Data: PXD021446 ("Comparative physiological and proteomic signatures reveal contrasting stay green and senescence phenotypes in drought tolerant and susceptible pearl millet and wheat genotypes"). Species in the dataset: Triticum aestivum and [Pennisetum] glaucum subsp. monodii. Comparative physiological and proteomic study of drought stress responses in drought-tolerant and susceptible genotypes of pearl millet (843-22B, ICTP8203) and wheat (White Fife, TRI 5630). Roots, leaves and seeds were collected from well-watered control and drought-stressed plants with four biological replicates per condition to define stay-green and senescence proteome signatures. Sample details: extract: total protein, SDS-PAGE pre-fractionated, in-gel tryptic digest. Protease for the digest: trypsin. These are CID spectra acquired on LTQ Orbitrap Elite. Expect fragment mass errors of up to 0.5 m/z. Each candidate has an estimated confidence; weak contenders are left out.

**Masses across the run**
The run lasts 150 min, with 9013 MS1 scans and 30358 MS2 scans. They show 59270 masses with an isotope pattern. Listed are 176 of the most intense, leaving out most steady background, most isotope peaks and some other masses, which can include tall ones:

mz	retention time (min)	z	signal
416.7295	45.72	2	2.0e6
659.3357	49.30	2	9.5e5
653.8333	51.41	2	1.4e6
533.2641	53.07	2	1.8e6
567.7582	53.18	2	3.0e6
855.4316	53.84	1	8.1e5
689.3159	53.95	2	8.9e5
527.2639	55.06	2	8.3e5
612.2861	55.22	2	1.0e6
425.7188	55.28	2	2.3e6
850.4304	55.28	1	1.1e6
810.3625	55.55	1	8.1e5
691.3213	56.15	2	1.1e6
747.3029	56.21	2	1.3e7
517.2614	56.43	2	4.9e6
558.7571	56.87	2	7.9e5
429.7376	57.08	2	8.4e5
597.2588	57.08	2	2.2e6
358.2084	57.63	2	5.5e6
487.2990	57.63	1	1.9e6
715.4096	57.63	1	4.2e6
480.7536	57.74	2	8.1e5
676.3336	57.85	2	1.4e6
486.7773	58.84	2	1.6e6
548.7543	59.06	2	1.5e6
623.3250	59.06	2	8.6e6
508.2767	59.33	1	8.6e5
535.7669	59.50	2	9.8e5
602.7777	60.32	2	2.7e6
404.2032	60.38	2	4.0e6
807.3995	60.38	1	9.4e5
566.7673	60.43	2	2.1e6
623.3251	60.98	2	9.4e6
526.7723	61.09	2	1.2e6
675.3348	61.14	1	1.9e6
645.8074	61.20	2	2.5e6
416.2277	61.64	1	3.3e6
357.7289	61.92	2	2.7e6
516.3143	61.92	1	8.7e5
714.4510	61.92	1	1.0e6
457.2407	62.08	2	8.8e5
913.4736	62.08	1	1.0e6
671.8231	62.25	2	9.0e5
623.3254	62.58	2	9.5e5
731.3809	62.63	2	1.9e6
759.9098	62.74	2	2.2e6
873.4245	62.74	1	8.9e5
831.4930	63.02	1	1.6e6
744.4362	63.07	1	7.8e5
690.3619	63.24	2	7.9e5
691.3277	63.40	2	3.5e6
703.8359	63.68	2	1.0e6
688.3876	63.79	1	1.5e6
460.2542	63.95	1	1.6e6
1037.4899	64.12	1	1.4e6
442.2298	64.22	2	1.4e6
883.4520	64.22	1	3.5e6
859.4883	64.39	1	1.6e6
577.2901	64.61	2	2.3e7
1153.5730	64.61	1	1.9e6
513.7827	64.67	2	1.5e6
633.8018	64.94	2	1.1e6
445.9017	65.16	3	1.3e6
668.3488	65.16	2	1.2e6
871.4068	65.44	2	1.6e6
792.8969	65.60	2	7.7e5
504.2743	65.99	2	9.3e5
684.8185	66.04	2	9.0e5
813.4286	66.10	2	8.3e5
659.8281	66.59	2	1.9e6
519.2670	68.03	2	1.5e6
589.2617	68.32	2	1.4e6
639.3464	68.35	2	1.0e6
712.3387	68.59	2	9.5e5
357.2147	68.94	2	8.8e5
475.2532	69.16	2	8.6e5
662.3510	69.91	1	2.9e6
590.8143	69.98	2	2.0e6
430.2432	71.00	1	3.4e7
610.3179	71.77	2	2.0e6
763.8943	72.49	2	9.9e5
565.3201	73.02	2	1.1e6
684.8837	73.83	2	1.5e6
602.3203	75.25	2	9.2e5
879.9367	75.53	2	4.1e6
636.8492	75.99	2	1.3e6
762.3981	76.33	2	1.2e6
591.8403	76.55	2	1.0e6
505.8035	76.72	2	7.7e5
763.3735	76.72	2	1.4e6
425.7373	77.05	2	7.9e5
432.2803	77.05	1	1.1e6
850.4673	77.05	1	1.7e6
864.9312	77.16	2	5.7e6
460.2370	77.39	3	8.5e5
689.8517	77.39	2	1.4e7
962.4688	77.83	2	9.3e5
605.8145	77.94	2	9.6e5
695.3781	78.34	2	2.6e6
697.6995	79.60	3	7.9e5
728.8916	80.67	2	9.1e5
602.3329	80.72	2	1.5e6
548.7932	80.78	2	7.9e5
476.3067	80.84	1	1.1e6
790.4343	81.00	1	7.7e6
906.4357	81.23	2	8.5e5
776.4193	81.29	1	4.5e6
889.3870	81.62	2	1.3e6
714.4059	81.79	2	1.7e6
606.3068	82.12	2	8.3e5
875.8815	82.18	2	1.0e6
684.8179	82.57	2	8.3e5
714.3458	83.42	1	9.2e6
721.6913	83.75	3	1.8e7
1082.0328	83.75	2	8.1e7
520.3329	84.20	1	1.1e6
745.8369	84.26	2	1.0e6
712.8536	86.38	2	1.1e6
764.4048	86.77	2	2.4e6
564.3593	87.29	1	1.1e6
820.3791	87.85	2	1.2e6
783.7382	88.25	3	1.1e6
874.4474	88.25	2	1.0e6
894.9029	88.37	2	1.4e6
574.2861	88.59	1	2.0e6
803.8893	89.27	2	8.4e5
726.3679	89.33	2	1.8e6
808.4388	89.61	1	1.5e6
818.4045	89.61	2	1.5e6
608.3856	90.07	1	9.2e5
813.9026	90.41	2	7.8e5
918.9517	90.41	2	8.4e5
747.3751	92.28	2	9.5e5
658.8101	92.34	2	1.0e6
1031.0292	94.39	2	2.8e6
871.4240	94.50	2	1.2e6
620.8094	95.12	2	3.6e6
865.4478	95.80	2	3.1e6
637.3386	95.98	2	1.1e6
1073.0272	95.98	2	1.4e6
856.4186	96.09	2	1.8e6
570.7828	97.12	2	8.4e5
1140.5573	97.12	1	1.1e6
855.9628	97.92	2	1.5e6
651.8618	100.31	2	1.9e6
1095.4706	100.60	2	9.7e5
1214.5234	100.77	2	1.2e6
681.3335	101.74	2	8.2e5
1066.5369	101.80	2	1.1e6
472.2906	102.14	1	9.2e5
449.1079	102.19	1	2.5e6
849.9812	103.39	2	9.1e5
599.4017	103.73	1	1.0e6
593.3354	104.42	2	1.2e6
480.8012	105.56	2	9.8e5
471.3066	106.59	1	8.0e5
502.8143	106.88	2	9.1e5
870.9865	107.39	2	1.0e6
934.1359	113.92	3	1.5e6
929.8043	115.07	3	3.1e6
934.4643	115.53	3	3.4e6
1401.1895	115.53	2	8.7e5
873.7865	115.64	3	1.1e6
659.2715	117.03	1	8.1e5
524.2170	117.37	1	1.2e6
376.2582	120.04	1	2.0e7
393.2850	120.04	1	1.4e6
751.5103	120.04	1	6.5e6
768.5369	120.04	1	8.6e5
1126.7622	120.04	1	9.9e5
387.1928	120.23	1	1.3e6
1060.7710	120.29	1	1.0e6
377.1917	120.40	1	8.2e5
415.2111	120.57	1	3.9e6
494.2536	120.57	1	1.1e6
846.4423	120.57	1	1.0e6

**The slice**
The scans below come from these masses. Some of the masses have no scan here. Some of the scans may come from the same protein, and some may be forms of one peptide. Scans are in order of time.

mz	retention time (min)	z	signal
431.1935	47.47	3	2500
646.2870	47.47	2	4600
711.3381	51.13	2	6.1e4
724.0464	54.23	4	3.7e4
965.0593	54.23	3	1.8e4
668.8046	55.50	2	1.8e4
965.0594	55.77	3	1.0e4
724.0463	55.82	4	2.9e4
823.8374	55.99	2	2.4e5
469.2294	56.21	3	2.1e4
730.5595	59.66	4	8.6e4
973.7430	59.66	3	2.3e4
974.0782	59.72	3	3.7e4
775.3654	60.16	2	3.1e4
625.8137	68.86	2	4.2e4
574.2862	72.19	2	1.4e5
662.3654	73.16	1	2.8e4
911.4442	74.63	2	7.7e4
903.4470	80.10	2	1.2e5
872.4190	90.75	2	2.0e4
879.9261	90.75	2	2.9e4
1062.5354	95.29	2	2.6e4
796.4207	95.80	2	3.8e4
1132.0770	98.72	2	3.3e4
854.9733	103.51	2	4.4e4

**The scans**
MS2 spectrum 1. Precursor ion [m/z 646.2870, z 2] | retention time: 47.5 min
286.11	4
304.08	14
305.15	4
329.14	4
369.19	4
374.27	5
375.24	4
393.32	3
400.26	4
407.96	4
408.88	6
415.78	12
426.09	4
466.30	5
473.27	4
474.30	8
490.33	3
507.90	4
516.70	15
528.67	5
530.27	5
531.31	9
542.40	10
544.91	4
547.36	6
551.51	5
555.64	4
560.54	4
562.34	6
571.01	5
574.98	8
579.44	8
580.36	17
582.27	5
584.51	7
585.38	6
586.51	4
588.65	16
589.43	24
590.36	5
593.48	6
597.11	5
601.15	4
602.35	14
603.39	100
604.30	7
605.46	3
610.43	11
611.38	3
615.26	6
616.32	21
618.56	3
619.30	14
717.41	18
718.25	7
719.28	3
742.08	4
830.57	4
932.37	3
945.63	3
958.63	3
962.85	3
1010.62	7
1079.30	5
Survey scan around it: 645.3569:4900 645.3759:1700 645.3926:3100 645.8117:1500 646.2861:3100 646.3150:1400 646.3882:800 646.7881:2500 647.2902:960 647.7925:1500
Possible sequences:
1. DGSSDIHNYQR, 0.99
Marked peaks: 329.14 = b4-18, 415.78 = y6^2, 466.30 = y3, 516.70 = y8^2, 562.34 = y4-18, 580.36 = y4, 588.65 = y10^2, 717.41 = y5, 718.25 = y5 iso1, 830.57 = y6, 945.63 = y7

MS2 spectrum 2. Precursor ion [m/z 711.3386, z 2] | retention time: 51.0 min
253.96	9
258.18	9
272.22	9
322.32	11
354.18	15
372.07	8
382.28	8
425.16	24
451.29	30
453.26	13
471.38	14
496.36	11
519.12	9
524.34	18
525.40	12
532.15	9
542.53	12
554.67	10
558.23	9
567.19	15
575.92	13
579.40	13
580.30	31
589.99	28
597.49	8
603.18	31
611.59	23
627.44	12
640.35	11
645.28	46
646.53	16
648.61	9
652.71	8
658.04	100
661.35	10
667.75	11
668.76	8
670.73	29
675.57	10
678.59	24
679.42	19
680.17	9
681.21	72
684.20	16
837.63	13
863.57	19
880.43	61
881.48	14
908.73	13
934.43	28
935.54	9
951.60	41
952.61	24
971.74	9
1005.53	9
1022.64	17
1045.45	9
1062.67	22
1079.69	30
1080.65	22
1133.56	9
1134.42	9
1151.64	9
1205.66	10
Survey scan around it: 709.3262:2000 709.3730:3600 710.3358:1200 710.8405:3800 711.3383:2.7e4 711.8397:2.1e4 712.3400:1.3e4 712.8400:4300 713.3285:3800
Possible sequences:
1. VTAAGAAK(carb)EEEM(ox)R, 0.80
2. none of these, 0.20
Marked peaks: 272.22 = b3, 322.32 = y2, 382.28 = b5-18, 451.29 = y3, 471.38 = b6, 524.34 = b7-18, 542.53 = b7, 575.92 = y10^2, 580.30 = y4, 611.59 = y11^2, 880.43 = y6, 881.48 = y6 iso1, 951.60 = y7, 952.61 = y7 iso1, 971.74 = b10, 1005.53 = y8-17, 1022.64 = y8, 1079.69 = y9, 1080.65 = y9 iso1, 1133.56 = y10-17

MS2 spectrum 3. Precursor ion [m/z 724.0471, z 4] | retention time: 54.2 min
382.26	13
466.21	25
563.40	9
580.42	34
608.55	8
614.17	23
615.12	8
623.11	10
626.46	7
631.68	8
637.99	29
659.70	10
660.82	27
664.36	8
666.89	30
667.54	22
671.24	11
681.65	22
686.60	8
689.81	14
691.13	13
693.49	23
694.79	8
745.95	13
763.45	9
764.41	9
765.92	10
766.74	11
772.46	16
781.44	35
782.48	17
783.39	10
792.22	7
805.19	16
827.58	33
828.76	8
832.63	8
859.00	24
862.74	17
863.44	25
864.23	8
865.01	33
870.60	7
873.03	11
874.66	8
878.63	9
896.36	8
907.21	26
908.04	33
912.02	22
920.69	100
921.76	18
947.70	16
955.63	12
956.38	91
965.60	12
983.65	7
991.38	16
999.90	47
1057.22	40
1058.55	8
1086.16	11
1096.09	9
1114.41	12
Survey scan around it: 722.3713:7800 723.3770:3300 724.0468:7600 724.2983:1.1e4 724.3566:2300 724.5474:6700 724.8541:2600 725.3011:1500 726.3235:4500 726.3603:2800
Possible sequences:
1. DGSSDSHNYQRDQYADASDGGSNYQR, 0.99
Marked peaks: 466.21 = y3, 580.42 = y4, 667.54 = y5, 745.95 = b13^2, 763.45 = y7-18, 764.41 = y7-17, 766.74 = y14^2, 781.44 = y7, 782.48 = y7 iso1, 827.58 = b14^2, 896.36 = y8, 908.04 = y24^3, 920.69 = b16^2, 956.38 = b17^2, 983.65 = y9, 1057.22 = b19^2

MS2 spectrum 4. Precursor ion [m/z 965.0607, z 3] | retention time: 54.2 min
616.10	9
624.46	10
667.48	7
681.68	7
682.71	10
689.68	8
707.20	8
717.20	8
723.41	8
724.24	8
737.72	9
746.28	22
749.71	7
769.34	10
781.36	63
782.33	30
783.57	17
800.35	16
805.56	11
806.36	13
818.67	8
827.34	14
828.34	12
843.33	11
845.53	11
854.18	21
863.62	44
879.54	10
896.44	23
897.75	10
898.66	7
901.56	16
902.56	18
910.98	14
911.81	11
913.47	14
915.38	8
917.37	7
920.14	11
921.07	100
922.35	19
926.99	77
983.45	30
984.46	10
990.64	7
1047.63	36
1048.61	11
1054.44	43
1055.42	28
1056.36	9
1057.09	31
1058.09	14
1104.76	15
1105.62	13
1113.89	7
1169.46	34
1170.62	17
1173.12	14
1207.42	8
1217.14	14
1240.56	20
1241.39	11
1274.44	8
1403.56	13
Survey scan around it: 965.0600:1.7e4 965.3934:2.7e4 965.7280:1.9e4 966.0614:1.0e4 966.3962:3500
The same neutral mass as scan 3, at another charge and at about the same time. Shared peaks include that scan's b13^2, b14^2, b19^2, y5, y7, y8 and y9.
Possible sequences:
1. DGSSDSHNYQRDQYADASDGGSNYQR, 0.99
Marked peaks: 624.46 = b11^2, 667.48 = y5, 681.68 = b12^2, 724.24 = y6 or b20^3, 746.28 = b13^2, 781.36 = y7, 782.33 = y7 iso1, 800.35 = b8, 827.34 = b14^2, 896.44 = y8, 926.99 = y25^3, 983.45 = y9, 984.46 = y9 iso1, 990.64 = b18-18^2, 1047.63 = y18^2, 1054.44 = y10, 1055.42 = y10 iso1, 1057.09 = b19^2, 1104.76 = y19^2, 1113.89 = b21^2, 1169.46 = y11, 1170.62 = y11 iso1, 1173.12 = y20^2, 1240.56 = y12, 1241.39 = y12 iso1, 1403.56 = y13

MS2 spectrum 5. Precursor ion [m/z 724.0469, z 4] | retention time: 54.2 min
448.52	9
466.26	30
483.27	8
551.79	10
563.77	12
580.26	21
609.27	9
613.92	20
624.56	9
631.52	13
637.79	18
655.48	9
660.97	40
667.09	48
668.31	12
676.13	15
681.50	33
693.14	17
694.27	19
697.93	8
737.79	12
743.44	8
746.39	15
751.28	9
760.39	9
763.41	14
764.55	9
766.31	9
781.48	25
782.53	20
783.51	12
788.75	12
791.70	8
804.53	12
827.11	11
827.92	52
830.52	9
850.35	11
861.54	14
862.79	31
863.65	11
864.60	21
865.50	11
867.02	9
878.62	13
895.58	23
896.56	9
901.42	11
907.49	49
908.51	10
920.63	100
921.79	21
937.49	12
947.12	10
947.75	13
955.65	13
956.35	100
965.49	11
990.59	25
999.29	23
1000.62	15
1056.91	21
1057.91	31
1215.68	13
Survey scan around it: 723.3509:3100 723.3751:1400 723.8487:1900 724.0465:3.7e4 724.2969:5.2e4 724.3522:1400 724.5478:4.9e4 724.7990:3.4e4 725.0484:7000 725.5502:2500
Same precursor as scan 3 and at about the same time. The peaks in common include that scan's b16^2, b17^2, b19^2, y3, y4 and y7.
Possible sequences:
1. DGSSDSHNYQRDQYADASDGGSNYQR, 0.99
Marked peaks: 466.26 = y3, 580.26 = y4, 667.09 = y5 or b18^3, 781.48 = y7, 862.79 = b15^2, 920.63 = b16^2, 956.35 = b17^2, 1056.91 = b19^2

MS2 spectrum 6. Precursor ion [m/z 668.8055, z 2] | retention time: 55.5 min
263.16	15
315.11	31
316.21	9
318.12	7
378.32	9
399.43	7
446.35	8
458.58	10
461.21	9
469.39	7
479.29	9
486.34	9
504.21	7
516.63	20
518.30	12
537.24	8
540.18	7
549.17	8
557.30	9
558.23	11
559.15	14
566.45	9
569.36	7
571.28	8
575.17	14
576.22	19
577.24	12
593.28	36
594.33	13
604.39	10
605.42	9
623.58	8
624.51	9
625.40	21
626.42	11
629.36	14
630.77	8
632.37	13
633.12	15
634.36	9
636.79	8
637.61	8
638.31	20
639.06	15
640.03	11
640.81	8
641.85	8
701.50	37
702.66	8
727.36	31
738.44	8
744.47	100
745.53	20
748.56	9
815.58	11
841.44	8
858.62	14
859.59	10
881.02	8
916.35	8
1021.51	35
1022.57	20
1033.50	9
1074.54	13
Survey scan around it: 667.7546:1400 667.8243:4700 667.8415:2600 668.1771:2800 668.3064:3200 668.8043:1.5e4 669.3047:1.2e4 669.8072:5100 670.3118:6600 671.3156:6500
Possible sequences:
1. FDDTNPEAEK(carb)K, 0.90
Marked peaks: 263.16 = b2, 318.12 = y2, 378.32 = b3, 461.21 = b4-18, 479.29 = b4, 518.30 = y4, 575.17 = b5-18, 576.22 = b5-17, 593.28 = b5, 594.33 = b5 iso1, 629.36 = y5-18, 727.36 = y6-17, 744.47 = y6, 745.53 = y6 iso1, 841.44 = y7-17, 858.62 = y7, 1074.54 = y9

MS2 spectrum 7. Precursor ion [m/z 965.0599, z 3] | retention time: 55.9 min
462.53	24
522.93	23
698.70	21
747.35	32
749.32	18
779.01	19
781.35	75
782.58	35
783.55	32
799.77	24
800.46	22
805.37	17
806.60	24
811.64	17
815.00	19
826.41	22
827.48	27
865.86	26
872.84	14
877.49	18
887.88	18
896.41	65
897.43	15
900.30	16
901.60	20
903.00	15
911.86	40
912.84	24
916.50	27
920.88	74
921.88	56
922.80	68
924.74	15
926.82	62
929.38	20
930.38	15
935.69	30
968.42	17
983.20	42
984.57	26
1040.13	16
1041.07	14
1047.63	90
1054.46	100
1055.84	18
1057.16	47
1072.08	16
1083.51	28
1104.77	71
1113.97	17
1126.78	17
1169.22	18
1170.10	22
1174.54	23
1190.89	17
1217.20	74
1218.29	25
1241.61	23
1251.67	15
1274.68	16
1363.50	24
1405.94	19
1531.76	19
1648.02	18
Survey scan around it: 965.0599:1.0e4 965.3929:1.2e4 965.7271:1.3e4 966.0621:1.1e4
Same neutral mass as scan 3, in a different charge state, but 2 min later. Recurring here: scan 3's b14^2, b19^2, y7 and y8.
Possible sequences:
1. DGSSDSHNYQRDQYADASDGGSNYQR, 0.90
Marked peaks: 698.70 = y18^3, 781.35 = y7, 811.64 = y21^3, 815.00 = y15-18^2, 827.48 = b14^2, 896.41 = y8, 897.43 = y8 iso1, 926.82 = y25^3, 1047.63 = y18^2, 1054.46 = y10, 1057.16 = b19^2, 1104.77 = y19^2, 1113.97 = b21^2, 1531.76 = y14

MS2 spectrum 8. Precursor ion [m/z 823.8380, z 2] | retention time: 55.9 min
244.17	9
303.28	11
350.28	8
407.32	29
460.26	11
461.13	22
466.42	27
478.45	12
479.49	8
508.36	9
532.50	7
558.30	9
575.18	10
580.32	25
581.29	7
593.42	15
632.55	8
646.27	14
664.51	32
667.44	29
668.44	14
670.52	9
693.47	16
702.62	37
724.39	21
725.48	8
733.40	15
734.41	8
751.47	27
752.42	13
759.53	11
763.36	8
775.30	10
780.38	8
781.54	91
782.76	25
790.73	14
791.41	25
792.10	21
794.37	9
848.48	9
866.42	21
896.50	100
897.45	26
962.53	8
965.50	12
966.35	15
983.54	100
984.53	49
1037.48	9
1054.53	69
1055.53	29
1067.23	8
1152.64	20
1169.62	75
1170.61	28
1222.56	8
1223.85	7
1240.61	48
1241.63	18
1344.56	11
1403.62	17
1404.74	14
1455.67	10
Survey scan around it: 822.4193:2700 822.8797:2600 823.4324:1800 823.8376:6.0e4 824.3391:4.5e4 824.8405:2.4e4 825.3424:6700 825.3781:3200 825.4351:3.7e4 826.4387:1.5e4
Relative to scan 7, the neutral mass is about 1246.50 Da lighter. Shared peaks include scan 7's y7, y8 and y10.
Possible sequences:
1. DQYADASDGGSNYQR, 0.99
Marked peaks: 244.17 = b2, 303.28 = y2, 407.32 = b3, 460.26 = b4-18, 466.42 = y3, 478.45 = b4, 580.32 = y4, 581.29 = y4 iso1, 593.42 = b5, 646.27 = b6-18, 664.51 = b6, 667.44 = y5, 668.44 = y5 iso1, 702.62 = y13^2, 724.39 = y6, 725.48 = y6 iso1, 733.40 = b7-18, 751.47 = b7, 752.42 = b7 iso1, 763.36 = y7-18, 781.54 = y7, 848.48 = b8-18, 866.42 = b8, 896.50 = y8, 897.45 = y8 iso1, 962.53 = b10-18, 965.50 = y9-18, 983.54 = y9, 984.53 = y9 iso1, 1054.53 = y10, 1055.53 = y10 iso1, 1169.62 = y11, 1170.61 = y11 iso1, 1240.61 = y12, 1241.63 = y12 iso1, 1344.56 = b13, 1403.62 = y13, 1404.74 = y13 iso1, 1455.67 = b14-17

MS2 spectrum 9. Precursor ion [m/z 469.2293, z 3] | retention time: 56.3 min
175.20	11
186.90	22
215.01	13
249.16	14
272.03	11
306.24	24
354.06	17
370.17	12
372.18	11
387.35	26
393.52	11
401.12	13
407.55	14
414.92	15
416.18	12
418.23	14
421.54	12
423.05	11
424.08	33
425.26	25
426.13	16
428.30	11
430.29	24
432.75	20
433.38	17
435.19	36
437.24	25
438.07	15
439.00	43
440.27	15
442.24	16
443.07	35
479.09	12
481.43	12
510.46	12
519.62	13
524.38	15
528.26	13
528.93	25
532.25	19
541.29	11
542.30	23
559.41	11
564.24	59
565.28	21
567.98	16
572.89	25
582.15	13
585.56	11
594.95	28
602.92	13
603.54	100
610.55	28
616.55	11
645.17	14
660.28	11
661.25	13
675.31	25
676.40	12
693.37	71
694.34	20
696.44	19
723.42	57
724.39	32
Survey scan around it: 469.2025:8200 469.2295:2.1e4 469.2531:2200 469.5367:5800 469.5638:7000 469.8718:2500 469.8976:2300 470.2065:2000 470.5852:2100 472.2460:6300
Possible sequences:
1. VTAAGAAK(carb)EEEMR, 0.90
Marked peaks: 175.20 = y1, 306.24 = y2, 418.23 = y3-17, 432.75 = y6^2, 435.19 = y3, 532.25 = y9^2, 542.30 = b7, 564.24 = y4, 565.28 = y4 iso1, 567.98 = y10^2, 603.54 = y11^2, 616.55 = b12^2, 675.31 = y5-18, 676.40 = y5-18 iso1, 693.37 = y5, 694.34 = y5 iso1

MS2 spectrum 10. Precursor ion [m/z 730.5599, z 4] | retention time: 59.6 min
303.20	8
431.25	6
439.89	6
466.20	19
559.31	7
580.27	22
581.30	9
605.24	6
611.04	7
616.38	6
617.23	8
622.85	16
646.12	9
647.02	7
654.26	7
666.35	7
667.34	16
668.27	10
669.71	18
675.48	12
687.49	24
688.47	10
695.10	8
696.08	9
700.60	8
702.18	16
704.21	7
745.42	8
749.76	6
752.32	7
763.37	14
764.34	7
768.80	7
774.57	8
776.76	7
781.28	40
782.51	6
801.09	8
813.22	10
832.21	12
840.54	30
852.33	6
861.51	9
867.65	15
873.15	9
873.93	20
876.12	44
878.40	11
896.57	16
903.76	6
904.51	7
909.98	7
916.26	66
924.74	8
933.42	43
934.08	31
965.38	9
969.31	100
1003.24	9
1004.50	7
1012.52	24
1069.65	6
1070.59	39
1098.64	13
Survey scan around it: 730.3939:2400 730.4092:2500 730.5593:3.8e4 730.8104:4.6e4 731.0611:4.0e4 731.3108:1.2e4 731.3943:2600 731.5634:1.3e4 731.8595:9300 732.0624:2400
Against scan 8, this peptide measures about 1272.55 Da heavier. Shared peaks include that scan's y2, y3, y4, y5, y7 and y13^2.
Possible sequences:
1. DGSSDIHNYQRDQYADASDGGSNYQR, 0.99
Marked peaks: 303.20 = y2, 466.20 = y3, 559.31 = b10^2, 580.27 = y4, 581.30 = y4 iso1, 622.85 = b16^3, 667.34 = y5, 675.48 = b18^3, 702.18 = y13^2, 749.76 = b13-18^2, 763.37 = y7-18, 781.28 = y7, 840.54 = b14^2, 873.15 = b24^3, 876.12 = b15^2, 878.40 = y8-18, 933.42 = b16^2, 965.38 = y9-18, 969.31 = b17^2, 1012.52 = b18^2, 1098.64 = b20^2

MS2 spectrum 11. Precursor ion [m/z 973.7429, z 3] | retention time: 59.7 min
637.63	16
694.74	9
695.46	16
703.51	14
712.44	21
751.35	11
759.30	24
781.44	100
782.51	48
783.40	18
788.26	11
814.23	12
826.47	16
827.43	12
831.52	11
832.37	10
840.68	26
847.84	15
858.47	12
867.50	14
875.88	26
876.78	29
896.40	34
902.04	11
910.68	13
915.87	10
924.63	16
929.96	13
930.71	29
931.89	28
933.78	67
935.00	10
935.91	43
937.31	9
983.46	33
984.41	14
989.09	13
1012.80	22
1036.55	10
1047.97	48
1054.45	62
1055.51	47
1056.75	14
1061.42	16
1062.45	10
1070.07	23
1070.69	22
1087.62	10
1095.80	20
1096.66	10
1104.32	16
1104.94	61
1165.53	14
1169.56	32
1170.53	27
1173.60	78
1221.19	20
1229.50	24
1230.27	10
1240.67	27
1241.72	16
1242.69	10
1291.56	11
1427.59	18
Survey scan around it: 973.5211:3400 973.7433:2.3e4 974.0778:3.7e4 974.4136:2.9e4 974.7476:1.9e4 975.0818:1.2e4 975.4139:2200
Same neutral mass as scan 10, at another charge and at about the same time. Recurring here: scan 10's b14^2, b15^2, b16^2 and y7.
Possible sequences:
1. DGSSDIHNYQRDQYADASDGGSNYQR, 0.99
Marked peaks: 712.44 = b7, 781.44 = y7, 782.51 = y7 iso1, 826.47 = b8, 831.52 = b14-18^2, 840.68 = b14^2, 875.88 = b15^2, 896.40 = y8, 902.04 = y16^2, 924.63 = b16-18^2, 933.78 = b16^2, 983.46 = y9, 984.41 = y9 iso1, 1036.55 = y10-18, 1054.45 = y10, 1055.51 = y10 iso1, 1070.07 = b19^2, 1104.94 = y19^2, 1169.56 = y11, 1240.67 = y12, 1241.72 = y12 iso1

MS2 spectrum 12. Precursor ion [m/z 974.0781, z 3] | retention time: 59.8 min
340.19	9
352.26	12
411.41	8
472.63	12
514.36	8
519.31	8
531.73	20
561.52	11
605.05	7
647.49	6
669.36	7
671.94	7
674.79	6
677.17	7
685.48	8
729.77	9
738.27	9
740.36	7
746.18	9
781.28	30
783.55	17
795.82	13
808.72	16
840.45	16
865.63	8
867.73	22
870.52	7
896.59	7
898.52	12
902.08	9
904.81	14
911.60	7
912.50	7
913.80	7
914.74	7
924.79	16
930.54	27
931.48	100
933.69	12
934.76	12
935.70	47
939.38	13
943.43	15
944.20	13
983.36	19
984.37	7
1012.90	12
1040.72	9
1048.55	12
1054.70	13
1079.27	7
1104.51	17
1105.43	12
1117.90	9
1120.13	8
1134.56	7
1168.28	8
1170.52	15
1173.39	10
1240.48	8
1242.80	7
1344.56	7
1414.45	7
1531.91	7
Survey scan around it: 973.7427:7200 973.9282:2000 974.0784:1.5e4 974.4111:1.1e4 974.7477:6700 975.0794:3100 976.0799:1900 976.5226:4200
Possible sequences:
1. DGSSDIHNYQRDQYADASDGGSNYQR as its M+1 isotope, 0.90
Marked peaks: 781.28 = y7, 840.45 = b14^2, 896.59 = y8, 902.08 = y16^2, 924.79 = b16-17^2 or b16-18^2, 933.69 = b16^2, 935.70 = y25^3, 983.36 = y9, 984.37 = y9 iso1, 1012.90 = b18^2, 1104.51 = y19^2, 1117.90 = b21-18^2, 1170.52 = b22^2, 1173.39 = y20^2, 1240.48 = y12

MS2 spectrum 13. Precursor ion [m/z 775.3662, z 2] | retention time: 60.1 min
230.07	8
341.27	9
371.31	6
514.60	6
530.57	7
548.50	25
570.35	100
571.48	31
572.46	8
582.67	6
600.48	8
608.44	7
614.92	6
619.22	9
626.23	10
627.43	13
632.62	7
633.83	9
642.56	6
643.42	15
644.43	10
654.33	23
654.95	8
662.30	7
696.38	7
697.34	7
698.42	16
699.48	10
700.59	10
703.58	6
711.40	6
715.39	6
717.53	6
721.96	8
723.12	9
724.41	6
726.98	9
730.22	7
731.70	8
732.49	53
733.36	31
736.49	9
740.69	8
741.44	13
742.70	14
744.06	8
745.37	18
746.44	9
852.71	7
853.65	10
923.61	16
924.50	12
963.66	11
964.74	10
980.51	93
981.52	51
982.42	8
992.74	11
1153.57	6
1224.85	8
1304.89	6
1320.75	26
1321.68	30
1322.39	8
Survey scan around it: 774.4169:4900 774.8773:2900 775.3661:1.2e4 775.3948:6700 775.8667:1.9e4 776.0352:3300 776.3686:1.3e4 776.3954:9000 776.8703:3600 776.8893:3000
Possible sequences:
1. QVVADNPQQPDGAPN, 0.90
Marked peaks: 230.07 = y2, 341.27 = y4-17, 570.35 = y6, 571.48 = y6 iso1, 627.43 = b6, 696.38 = a7, 698.42 = y7, 724.41 = b7, 852.71 = b8, 923.61 = y9, 924.50 = y9 iso1, 980.51 = b9, 981.52 = b9 iso1, 1320.75 = b13

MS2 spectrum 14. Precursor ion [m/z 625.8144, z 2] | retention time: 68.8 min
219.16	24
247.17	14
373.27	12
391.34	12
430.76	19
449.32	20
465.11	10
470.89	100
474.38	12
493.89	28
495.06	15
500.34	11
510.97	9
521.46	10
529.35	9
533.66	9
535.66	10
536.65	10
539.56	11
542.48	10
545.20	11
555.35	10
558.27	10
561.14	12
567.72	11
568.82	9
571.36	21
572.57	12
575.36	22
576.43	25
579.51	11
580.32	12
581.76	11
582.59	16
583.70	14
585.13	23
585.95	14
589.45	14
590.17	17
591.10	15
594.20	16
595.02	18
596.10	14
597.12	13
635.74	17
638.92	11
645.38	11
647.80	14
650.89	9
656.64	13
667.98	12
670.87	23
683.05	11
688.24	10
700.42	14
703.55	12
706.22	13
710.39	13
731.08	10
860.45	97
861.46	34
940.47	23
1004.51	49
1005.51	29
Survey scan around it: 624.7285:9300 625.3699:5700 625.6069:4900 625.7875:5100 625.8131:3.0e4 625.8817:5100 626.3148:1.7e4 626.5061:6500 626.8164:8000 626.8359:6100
Possible sequences:
1. VFGSPMSAEVAR, 0.99
Marked peaks: 219.16 = a2, 247.17 = b2, 391.34 = b4, 430.76 = y8^2, 474.38 = y4, 545.20 = y5, 576.43 = y11^2, 688.24 = b7-18, 706.22 = b7, 860.45 = y8, 861.46 = y8 iso1, 1004.51 = y10

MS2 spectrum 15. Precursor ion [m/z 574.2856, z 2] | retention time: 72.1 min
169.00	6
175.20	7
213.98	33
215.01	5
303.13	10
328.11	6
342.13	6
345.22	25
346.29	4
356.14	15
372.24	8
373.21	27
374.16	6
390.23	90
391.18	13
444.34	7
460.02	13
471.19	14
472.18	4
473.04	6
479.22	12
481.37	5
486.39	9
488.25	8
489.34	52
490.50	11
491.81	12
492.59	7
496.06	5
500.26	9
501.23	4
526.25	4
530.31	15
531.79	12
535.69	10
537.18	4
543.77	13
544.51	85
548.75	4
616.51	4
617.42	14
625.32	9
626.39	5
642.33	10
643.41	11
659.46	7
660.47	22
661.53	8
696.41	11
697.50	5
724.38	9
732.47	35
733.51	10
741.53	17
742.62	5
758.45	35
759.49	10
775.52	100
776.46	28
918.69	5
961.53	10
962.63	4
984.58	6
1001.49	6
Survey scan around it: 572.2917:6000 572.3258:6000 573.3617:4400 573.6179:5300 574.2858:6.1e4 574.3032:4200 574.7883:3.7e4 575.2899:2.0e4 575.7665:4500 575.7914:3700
Possible sequences:
1. WWDK(carb)VSQR, 0.90
Marked peaks: 175.20 = y1, 303.13 = y2, 345.22 = a2, 372.24 = y3-18, 373.21 = b2, 374.16 = b2 iso1, 390.23 = y3, 391.18 = y3 iso1, 481.37 = y7^2, 488.25 = b3, 489.34 = y4, 490.50 = y4 iso1, 642.33 = b4-17, 643.41 = y5-17, 659.46 = b4, 660.47 = y5, 661.53 = y5 iso1, 758.45 = b5, 759.49 = b5 iso1, 775.52 = y6, 776.46 = y6 iso1, 961.53 = y7, 962.63 = y7 iso1

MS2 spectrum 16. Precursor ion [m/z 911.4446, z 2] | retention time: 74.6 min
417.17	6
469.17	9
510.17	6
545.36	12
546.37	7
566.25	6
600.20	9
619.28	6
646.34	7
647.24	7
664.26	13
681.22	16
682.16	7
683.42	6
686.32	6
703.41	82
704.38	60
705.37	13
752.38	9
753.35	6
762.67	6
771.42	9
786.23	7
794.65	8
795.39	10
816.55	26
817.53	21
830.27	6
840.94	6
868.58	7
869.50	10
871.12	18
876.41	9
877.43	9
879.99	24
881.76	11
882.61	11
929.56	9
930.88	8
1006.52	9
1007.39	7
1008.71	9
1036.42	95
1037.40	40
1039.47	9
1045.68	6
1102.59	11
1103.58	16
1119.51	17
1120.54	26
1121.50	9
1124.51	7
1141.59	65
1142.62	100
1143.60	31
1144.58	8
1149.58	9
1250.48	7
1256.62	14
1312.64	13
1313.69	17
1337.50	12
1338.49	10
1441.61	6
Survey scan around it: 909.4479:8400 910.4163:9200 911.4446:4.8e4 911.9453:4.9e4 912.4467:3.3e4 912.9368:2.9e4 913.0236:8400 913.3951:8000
Possible sequences:
1. YAM(ox)QGNPDLIGTGALER, 0.99
Marked peaks: 417.17 = y3, 510.17 = b4, 545.36 = y5, 619.28 = y12-18^2, 646.34 = y6, 664.26 = b6-17, 681.22 = b6, 682.16 = b6 iso1, 686.32 = y7-17, 703.41 = y7, 794.65 = y15^2, 816.55 = y8, 876.41 = b8-17, 929.56 = y9, 1006.52 = b9, 1007.39 = b9 iso1, 1119.51 = b10, 1124.51 = y11-17, 1141.59 = y11, 1312.64 = y13

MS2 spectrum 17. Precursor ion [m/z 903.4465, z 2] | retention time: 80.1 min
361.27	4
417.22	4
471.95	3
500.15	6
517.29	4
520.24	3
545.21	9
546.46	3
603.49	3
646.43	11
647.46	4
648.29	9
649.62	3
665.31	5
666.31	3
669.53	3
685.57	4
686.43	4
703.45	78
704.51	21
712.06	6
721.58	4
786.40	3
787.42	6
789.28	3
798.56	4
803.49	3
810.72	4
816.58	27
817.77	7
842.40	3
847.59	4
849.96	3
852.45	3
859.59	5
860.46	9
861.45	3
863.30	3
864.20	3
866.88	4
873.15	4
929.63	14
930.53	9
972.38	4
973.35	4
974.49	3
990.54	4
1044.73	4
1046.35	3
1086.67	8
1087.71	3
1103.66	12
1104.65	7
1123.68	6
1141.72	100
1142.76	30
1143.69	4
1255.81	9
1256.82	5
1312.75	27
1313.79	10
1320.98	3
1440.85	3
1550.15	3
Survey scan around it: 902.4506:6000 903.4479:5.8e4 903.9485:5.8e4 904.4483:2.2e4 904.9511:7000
Relative to scan 16, the neutral mass is about 16.00 Da lighter. Recurring here: scan 16's y3, y5, y6, y7, y8, y9, y11 and y13. Moved by the same mass: that scan's b6 to 665.31, b9 to 990.54, b10 to 1103.66.
Possible sequences:
1. YAMQGNPDLIGTGALER, 0.99
Marked peaks: 417.22 = y3, 545.21 = y5, 646.43 = y6, 648.29 = b6-17, 665.31 = b6, 666.31 = b6 iso1, 703.45 = y7, 704.51 = y7 iso1, 798.56 = y8-18, 816.58 = y8, 817.77 = y8 iso1, 860.46 = b8-17, 861.45 = b8-17 iso1, 929.63 = y9, 930.53 = y9 iso1, 990.54 = b9, 1044.73 = y10, 1086.67 = b10-17, 1087.71 = b10-17 iso1, 1103.66 = b10, 1104.65 = b10 iso1, 1123.68 = y11-18, 1141.72 = y11, 1142.76 = y11 iso1, 1255.81 = y12, 1256.82 = y12 iso1, 1312.75 = y13, 1313.79 = y13 iso1, 1440.85 = y14

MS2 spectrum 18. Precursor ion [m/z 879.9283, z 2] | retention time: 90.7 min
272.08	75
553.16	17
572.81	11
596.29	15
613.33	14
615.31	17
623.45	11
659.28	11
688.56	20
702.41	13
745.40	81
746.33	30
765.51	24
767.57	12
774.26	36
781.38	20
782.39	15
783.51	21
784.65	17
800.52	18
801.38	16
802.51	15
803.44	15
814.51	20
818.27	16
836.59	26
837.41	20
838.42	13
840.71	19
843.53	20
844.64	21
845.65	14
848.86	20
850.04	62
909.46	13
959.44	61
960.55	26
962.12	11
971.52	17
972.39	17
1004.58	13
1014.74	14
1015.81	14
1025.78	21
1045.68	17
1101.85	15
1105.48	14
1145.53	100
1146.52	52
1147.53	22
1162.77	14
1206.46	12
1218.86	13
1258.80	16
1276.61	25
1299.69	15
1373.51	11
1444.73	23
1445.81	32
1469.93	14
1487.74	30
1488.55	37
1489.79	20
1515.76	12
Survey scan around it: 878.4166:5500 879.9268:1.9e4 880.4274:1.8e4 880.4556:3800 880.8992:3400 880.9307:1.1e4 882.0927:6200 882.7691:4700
Possible sequences:
1. LVTEK(carb)WVDGWDDPR, 0.90
Marked peaks: 272.08 = y2, 745.40 = y6, 746.33 = y6 iso1, 774.26 = y12^2, 783.51 = b6-17, 800.52 = b6, 959.44 = y8, 960.55 = y8 iso1, 1145.53 = y9, 1146.52 = y9 iso1, 1445.81 = y11, 1487.74 = b12

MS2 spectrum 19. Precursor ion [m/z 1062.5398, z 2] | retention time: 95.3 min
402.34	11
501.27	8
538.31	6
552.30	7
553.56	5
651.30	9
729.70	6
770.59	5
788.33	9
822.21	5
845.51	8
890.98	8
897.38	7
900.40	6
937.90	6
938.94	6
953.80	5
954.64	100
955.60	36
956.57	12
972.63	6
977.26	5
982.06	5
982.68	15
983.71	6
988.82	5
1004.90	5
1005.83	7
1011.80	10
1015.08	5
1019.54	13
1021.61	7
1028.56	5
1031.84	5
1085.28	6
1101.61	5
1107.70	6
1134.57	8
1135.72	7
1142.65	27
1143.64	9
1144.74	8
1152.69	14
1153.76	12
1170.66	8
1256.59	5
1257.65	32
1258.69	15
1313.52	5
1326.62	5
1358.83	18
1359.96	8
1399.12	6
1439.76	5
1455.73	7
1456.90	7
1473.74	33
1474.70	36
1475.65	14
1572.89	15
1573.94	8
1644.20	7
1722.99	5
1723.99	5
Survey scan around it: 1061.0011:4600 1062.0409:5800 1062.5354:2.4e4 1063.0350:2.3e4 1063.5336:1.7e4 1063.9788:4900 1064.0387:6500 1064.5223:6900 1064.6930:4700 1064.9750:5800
Possible sequences:
1. LGYFAVDTDSTPENLVLNR, 0.99
Marked peaks: 402.34 = y3, 501.27 = y4, 552.30 = b5, 651.30 = b6, 954.64 = y8, 955.60 = y8 iso1, 982.68 = b9, 983.71 = b9 iso1, 1142.65 = y10, 1143.64 = y10 iso1, 1152.69 = b11-18, 1153.76 = b11-18 iso1, 1170.66 = b11, 1257.65 = y11, 1258.69 = y11 iso1, 1358.83 = y12, 1359.96 = y12 iso1, 1455.73 = y13-18, 1473.74 = y13, 1474.70 = y13 iso1, 1572.89 = y14, 1573.94 = y14 iso1, 1722.99 = b16, 1723.99 = b16 iso1

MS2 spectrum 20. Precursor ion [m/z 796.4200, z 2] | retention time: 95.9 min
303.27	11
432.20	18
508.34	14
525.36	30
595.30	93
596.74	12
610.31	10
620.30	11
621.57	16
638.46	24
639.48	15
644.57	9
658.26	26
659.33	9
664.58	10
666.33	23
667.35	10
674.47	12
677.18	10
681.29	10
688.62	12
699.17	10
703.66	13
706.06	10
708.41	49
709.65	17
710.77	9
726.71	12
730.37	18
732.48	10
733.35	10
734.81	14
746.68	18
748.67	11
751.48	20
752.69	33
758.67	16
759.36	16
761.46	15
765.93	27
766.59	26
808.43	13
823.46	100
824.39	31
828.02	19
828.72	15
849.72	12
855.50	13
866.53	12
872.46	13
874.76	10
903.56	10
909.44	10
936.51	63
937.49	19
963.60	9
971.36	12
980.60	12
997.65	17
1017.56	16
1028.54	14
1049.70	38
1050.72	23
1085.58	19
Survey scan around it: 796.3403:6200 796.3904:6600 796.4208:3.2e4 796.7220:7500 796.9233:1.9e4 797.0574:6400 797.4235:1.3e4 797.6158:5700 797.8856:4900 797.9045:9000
Possible sequences:
1. ELEK(carb)LLDIYEQR, 0.65
2. (carb)-ELEKLLDIYEQR, 0.20
Marked peaks under the best match: 303.27 = y2, 432.20 = y3, 525.36 = b4-18 or y8^2, 595.30 = y4, 638.46 = b5-18, 708.41 = y5, 751.48 = b6-18, 823.46 = y6, 824.39 = y6 iso1, 866.53 = b7-18, 936.51 = y7, 937.49 = y7 iso1, 980.60 = b8-17, 997.65 = b8, 1049.70 = y8, 1050.72 = y8 iso1

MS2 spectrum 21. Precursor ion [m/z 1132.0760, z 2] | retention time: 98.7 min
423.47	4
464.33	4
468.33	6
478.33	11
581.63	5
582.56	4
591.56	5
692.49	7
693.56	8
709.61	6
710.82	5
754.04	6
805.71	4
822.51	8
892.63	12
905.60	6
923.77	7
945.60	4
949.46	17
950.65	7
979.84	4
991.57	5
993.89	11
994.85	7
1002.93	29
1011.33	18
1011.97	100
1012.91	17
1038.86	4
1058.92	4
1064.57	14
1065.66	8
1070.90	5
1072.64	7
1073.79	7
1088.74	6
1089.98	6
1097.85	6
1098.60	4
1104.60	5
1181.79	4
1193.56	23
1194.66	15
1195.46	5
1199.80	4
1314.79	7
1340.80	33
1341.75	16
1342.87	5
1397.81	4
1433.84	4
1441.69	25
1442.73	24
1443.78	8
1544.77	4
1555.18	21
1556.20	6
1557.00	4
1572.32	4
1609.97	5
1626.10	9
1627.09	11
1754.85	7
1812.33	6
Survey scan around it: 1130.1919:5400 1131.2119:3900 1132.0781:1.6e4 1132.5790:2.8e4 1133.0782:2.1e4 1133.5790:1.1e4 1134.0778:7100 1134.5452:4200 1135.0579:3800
Possible sequences:
1. LQPLGEALTFEDGSLTLSESR, 0.99
Marked peaks: 478.33 = y4, 709.61 = b7, 822.51 = b8, 892.63 = y8, 905.60 = b9-18, 949.46 = y9, 950.65 = y9 iso1, 1011.97 = y19^2, 1064.57 = y10, 1065.66 = y10 iso1, 1181.79 = b11-18, 1193.56 = y11, 1194.66 = y11 iso1, 1199.80 = b11, 1314.79 = b12, 1340.80 = y12, 1341.75 = y12 iso1, 1441.69 = y13, 1442.73 = y13 iso1, 1626.10 = y15, 1627.09 = y15 iso1, 1754.85 = y16

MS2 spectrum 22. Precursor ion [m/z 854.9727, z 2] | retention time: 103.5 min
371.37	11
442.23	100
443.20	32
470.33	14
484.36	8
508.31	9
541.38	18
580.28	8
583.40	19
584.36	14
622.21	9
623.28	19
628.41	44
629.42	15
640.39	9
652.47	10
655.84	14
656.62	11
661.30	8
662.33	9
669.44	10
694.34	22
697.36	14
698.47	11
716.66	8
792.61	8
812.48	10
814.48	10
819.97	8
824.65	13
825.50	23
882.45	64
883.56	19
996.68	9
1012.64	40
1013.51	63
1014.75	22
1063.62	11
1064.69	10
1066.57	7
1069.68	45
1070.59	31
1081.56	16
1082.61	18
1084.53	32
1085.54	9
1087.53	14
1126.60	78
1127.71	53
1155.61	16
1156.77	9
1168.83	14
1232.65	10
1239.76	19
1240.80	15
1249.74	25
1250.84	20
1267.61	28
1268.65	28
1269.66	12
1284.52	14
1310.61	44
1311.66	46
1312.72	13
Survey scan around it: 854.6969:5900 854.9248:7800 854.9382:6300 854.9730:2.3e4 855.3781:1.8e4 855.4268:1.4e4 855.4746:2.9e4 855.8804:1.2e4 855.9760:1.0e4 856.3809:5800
Possible sequences:
1. DAVALLGGPTWSVPLGR, 0.99
Marked peaks: 442.23 = y4, 443.20 = y4 iso1, 470.33 = b5, 541.38 = y5, 583.40 = b6, 628.41 = y6, 629.42 = y6 iso1, 640.39 = b7, 669.44 = a8, 697.36 = b8, 814.48 = y7, 1012.64 = y9, 1063.62 = b11-18, 1069.68 = y10, 1070.59 = y10 iso1, 1081.56 = b11, 1126.60 = y11, 1127.71 = y11 iso1, 1239.76 = y12, 1240.80 = y12 iso1, 1249.74 = b13-18, 1250.84 = b13-18 iso1, 1267.61 = b13, 1268.65 = b13 iso1

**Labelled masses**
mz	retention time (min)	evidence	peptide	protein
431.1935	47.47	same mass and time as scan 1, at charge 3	DGSSDIHNYQR	glutathione transferase (A0A9R1KJ03)
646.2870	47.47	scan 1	DGSSDIHNYQR	glutathione transferase (A0A9R1KJ03)
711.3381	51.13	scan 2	VTAAGAAK(carb)EEEM(ox)R (uncertain)	glutathione transferase (A0A9R1KJ03), if the peptide is right
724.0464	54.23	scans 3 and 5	DGSSDSHNYQRDQYADASDGGSNYQR	a variant or close relative of glutathione transferase (A0A9R1KJ03)
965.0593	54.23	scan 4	DGSSDSHNYQRDQYADASDGGSNYQR	a variant or close relative of glutathione transferase (A0A9R1KJ03)
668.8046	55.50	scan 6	FDDTNPEAEK(carb)K	glutamine--tRNA ligase (A0A9R1JL21)
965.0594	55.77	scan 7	DGSSDSHNYQRDQYADASDGGSNYQR	a variant or close relative of glutathione transferase (A0A9R1KJ03)
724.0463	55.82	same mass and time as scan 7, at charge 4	DGSSDSHNYQRDQYADASDGGSNYQR	a variant or close relative of glutathione transferase (A0A9R1KJ03)
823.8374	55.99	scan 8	DQYADASDGGSNYQR	glutathione transferase (A0A9R1KJ03)
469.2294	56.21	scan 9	VTAAGAAK(carb)EEEMR	glutathione transferase (A0A9R1KJ03)
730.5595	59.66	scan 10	DGSSDIHNYQRDQYADASDGGSNYQR	glutathione transferase (A0A9R1KJ03)
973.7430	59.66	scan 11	DGSSDIHNYQRDQYADASDGGSNYQR	glutathione transferase (A0A9R1KJ03)
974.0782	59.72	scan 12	DGSSDIHNYQRDQYADASDGGSNYQR as its M+1 isotope	glutathione transferase (A0A9R1KJ03)
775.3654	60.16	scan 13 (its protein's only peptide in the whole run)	QVVADNPQQPDGAPN	ERAD-associated E3 ubiquitin-protein ligase component HRD3A (A0A9R1G6Q6) (rests on one peptide)
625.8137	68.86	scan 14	VFGSPMSAEVAR	glutathione transferase (A0A9R1KJ03)
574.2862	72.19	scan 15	WWDK(carb)VSQR	glutathione transferase (A0A9R1KJ03)
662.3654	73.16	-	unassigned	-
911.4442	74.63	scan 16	YAM(ox)QGNPDLIGTGALER	glutathione transferase (A0A9R1KJ03)
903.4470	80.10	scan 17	YAMQGNPDLIGTGALER	glutathione transferase (A0A9R1KJ03)
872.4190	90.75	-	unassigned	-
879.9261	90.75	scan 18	LVTEK(carb)WVDGWDDPR	glutamine--tRNA ligase (A0A9R1JL21)
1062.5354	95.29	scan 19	LGYFAVDTDSTPENLVLNR	glutamine--tRNA ligase (A0A9R1JL21)
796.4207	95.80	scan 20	ELEK(carb)LLDIYEQR (site uncertain)	glutathione transferase (A0A9R1KJ03)
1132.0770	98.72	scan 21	LQPLGEALTFEDGSLTLSESR	glutathione transferase (A0A9R1KJ03)
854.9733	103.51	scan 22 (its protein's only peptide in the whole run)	DAVALLGGPTWSVPLGR	Peroxidase (A0A9R1MMF2) (rests on one peptide)

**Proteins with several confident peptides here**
- Scans 1, 3, 4, 5, 7, 8, 9, 10, 11, 12, 14, 15, 16, 17, 20 and 21: 10 peptides of glutathione transferase (CFC21_063300, A0A9R1KJ03, Triticum aestivum) or of its close relatives. Scan 2 may belong here too.
- Scans 6, 18 and 19: 3 peptides of glutamine--tRNA ligase (CFC21_034386, A0A9R1JL21, Triticum aestivum). These scans cover residues 311-321, 516-529 and 765-783 of its 797 residues.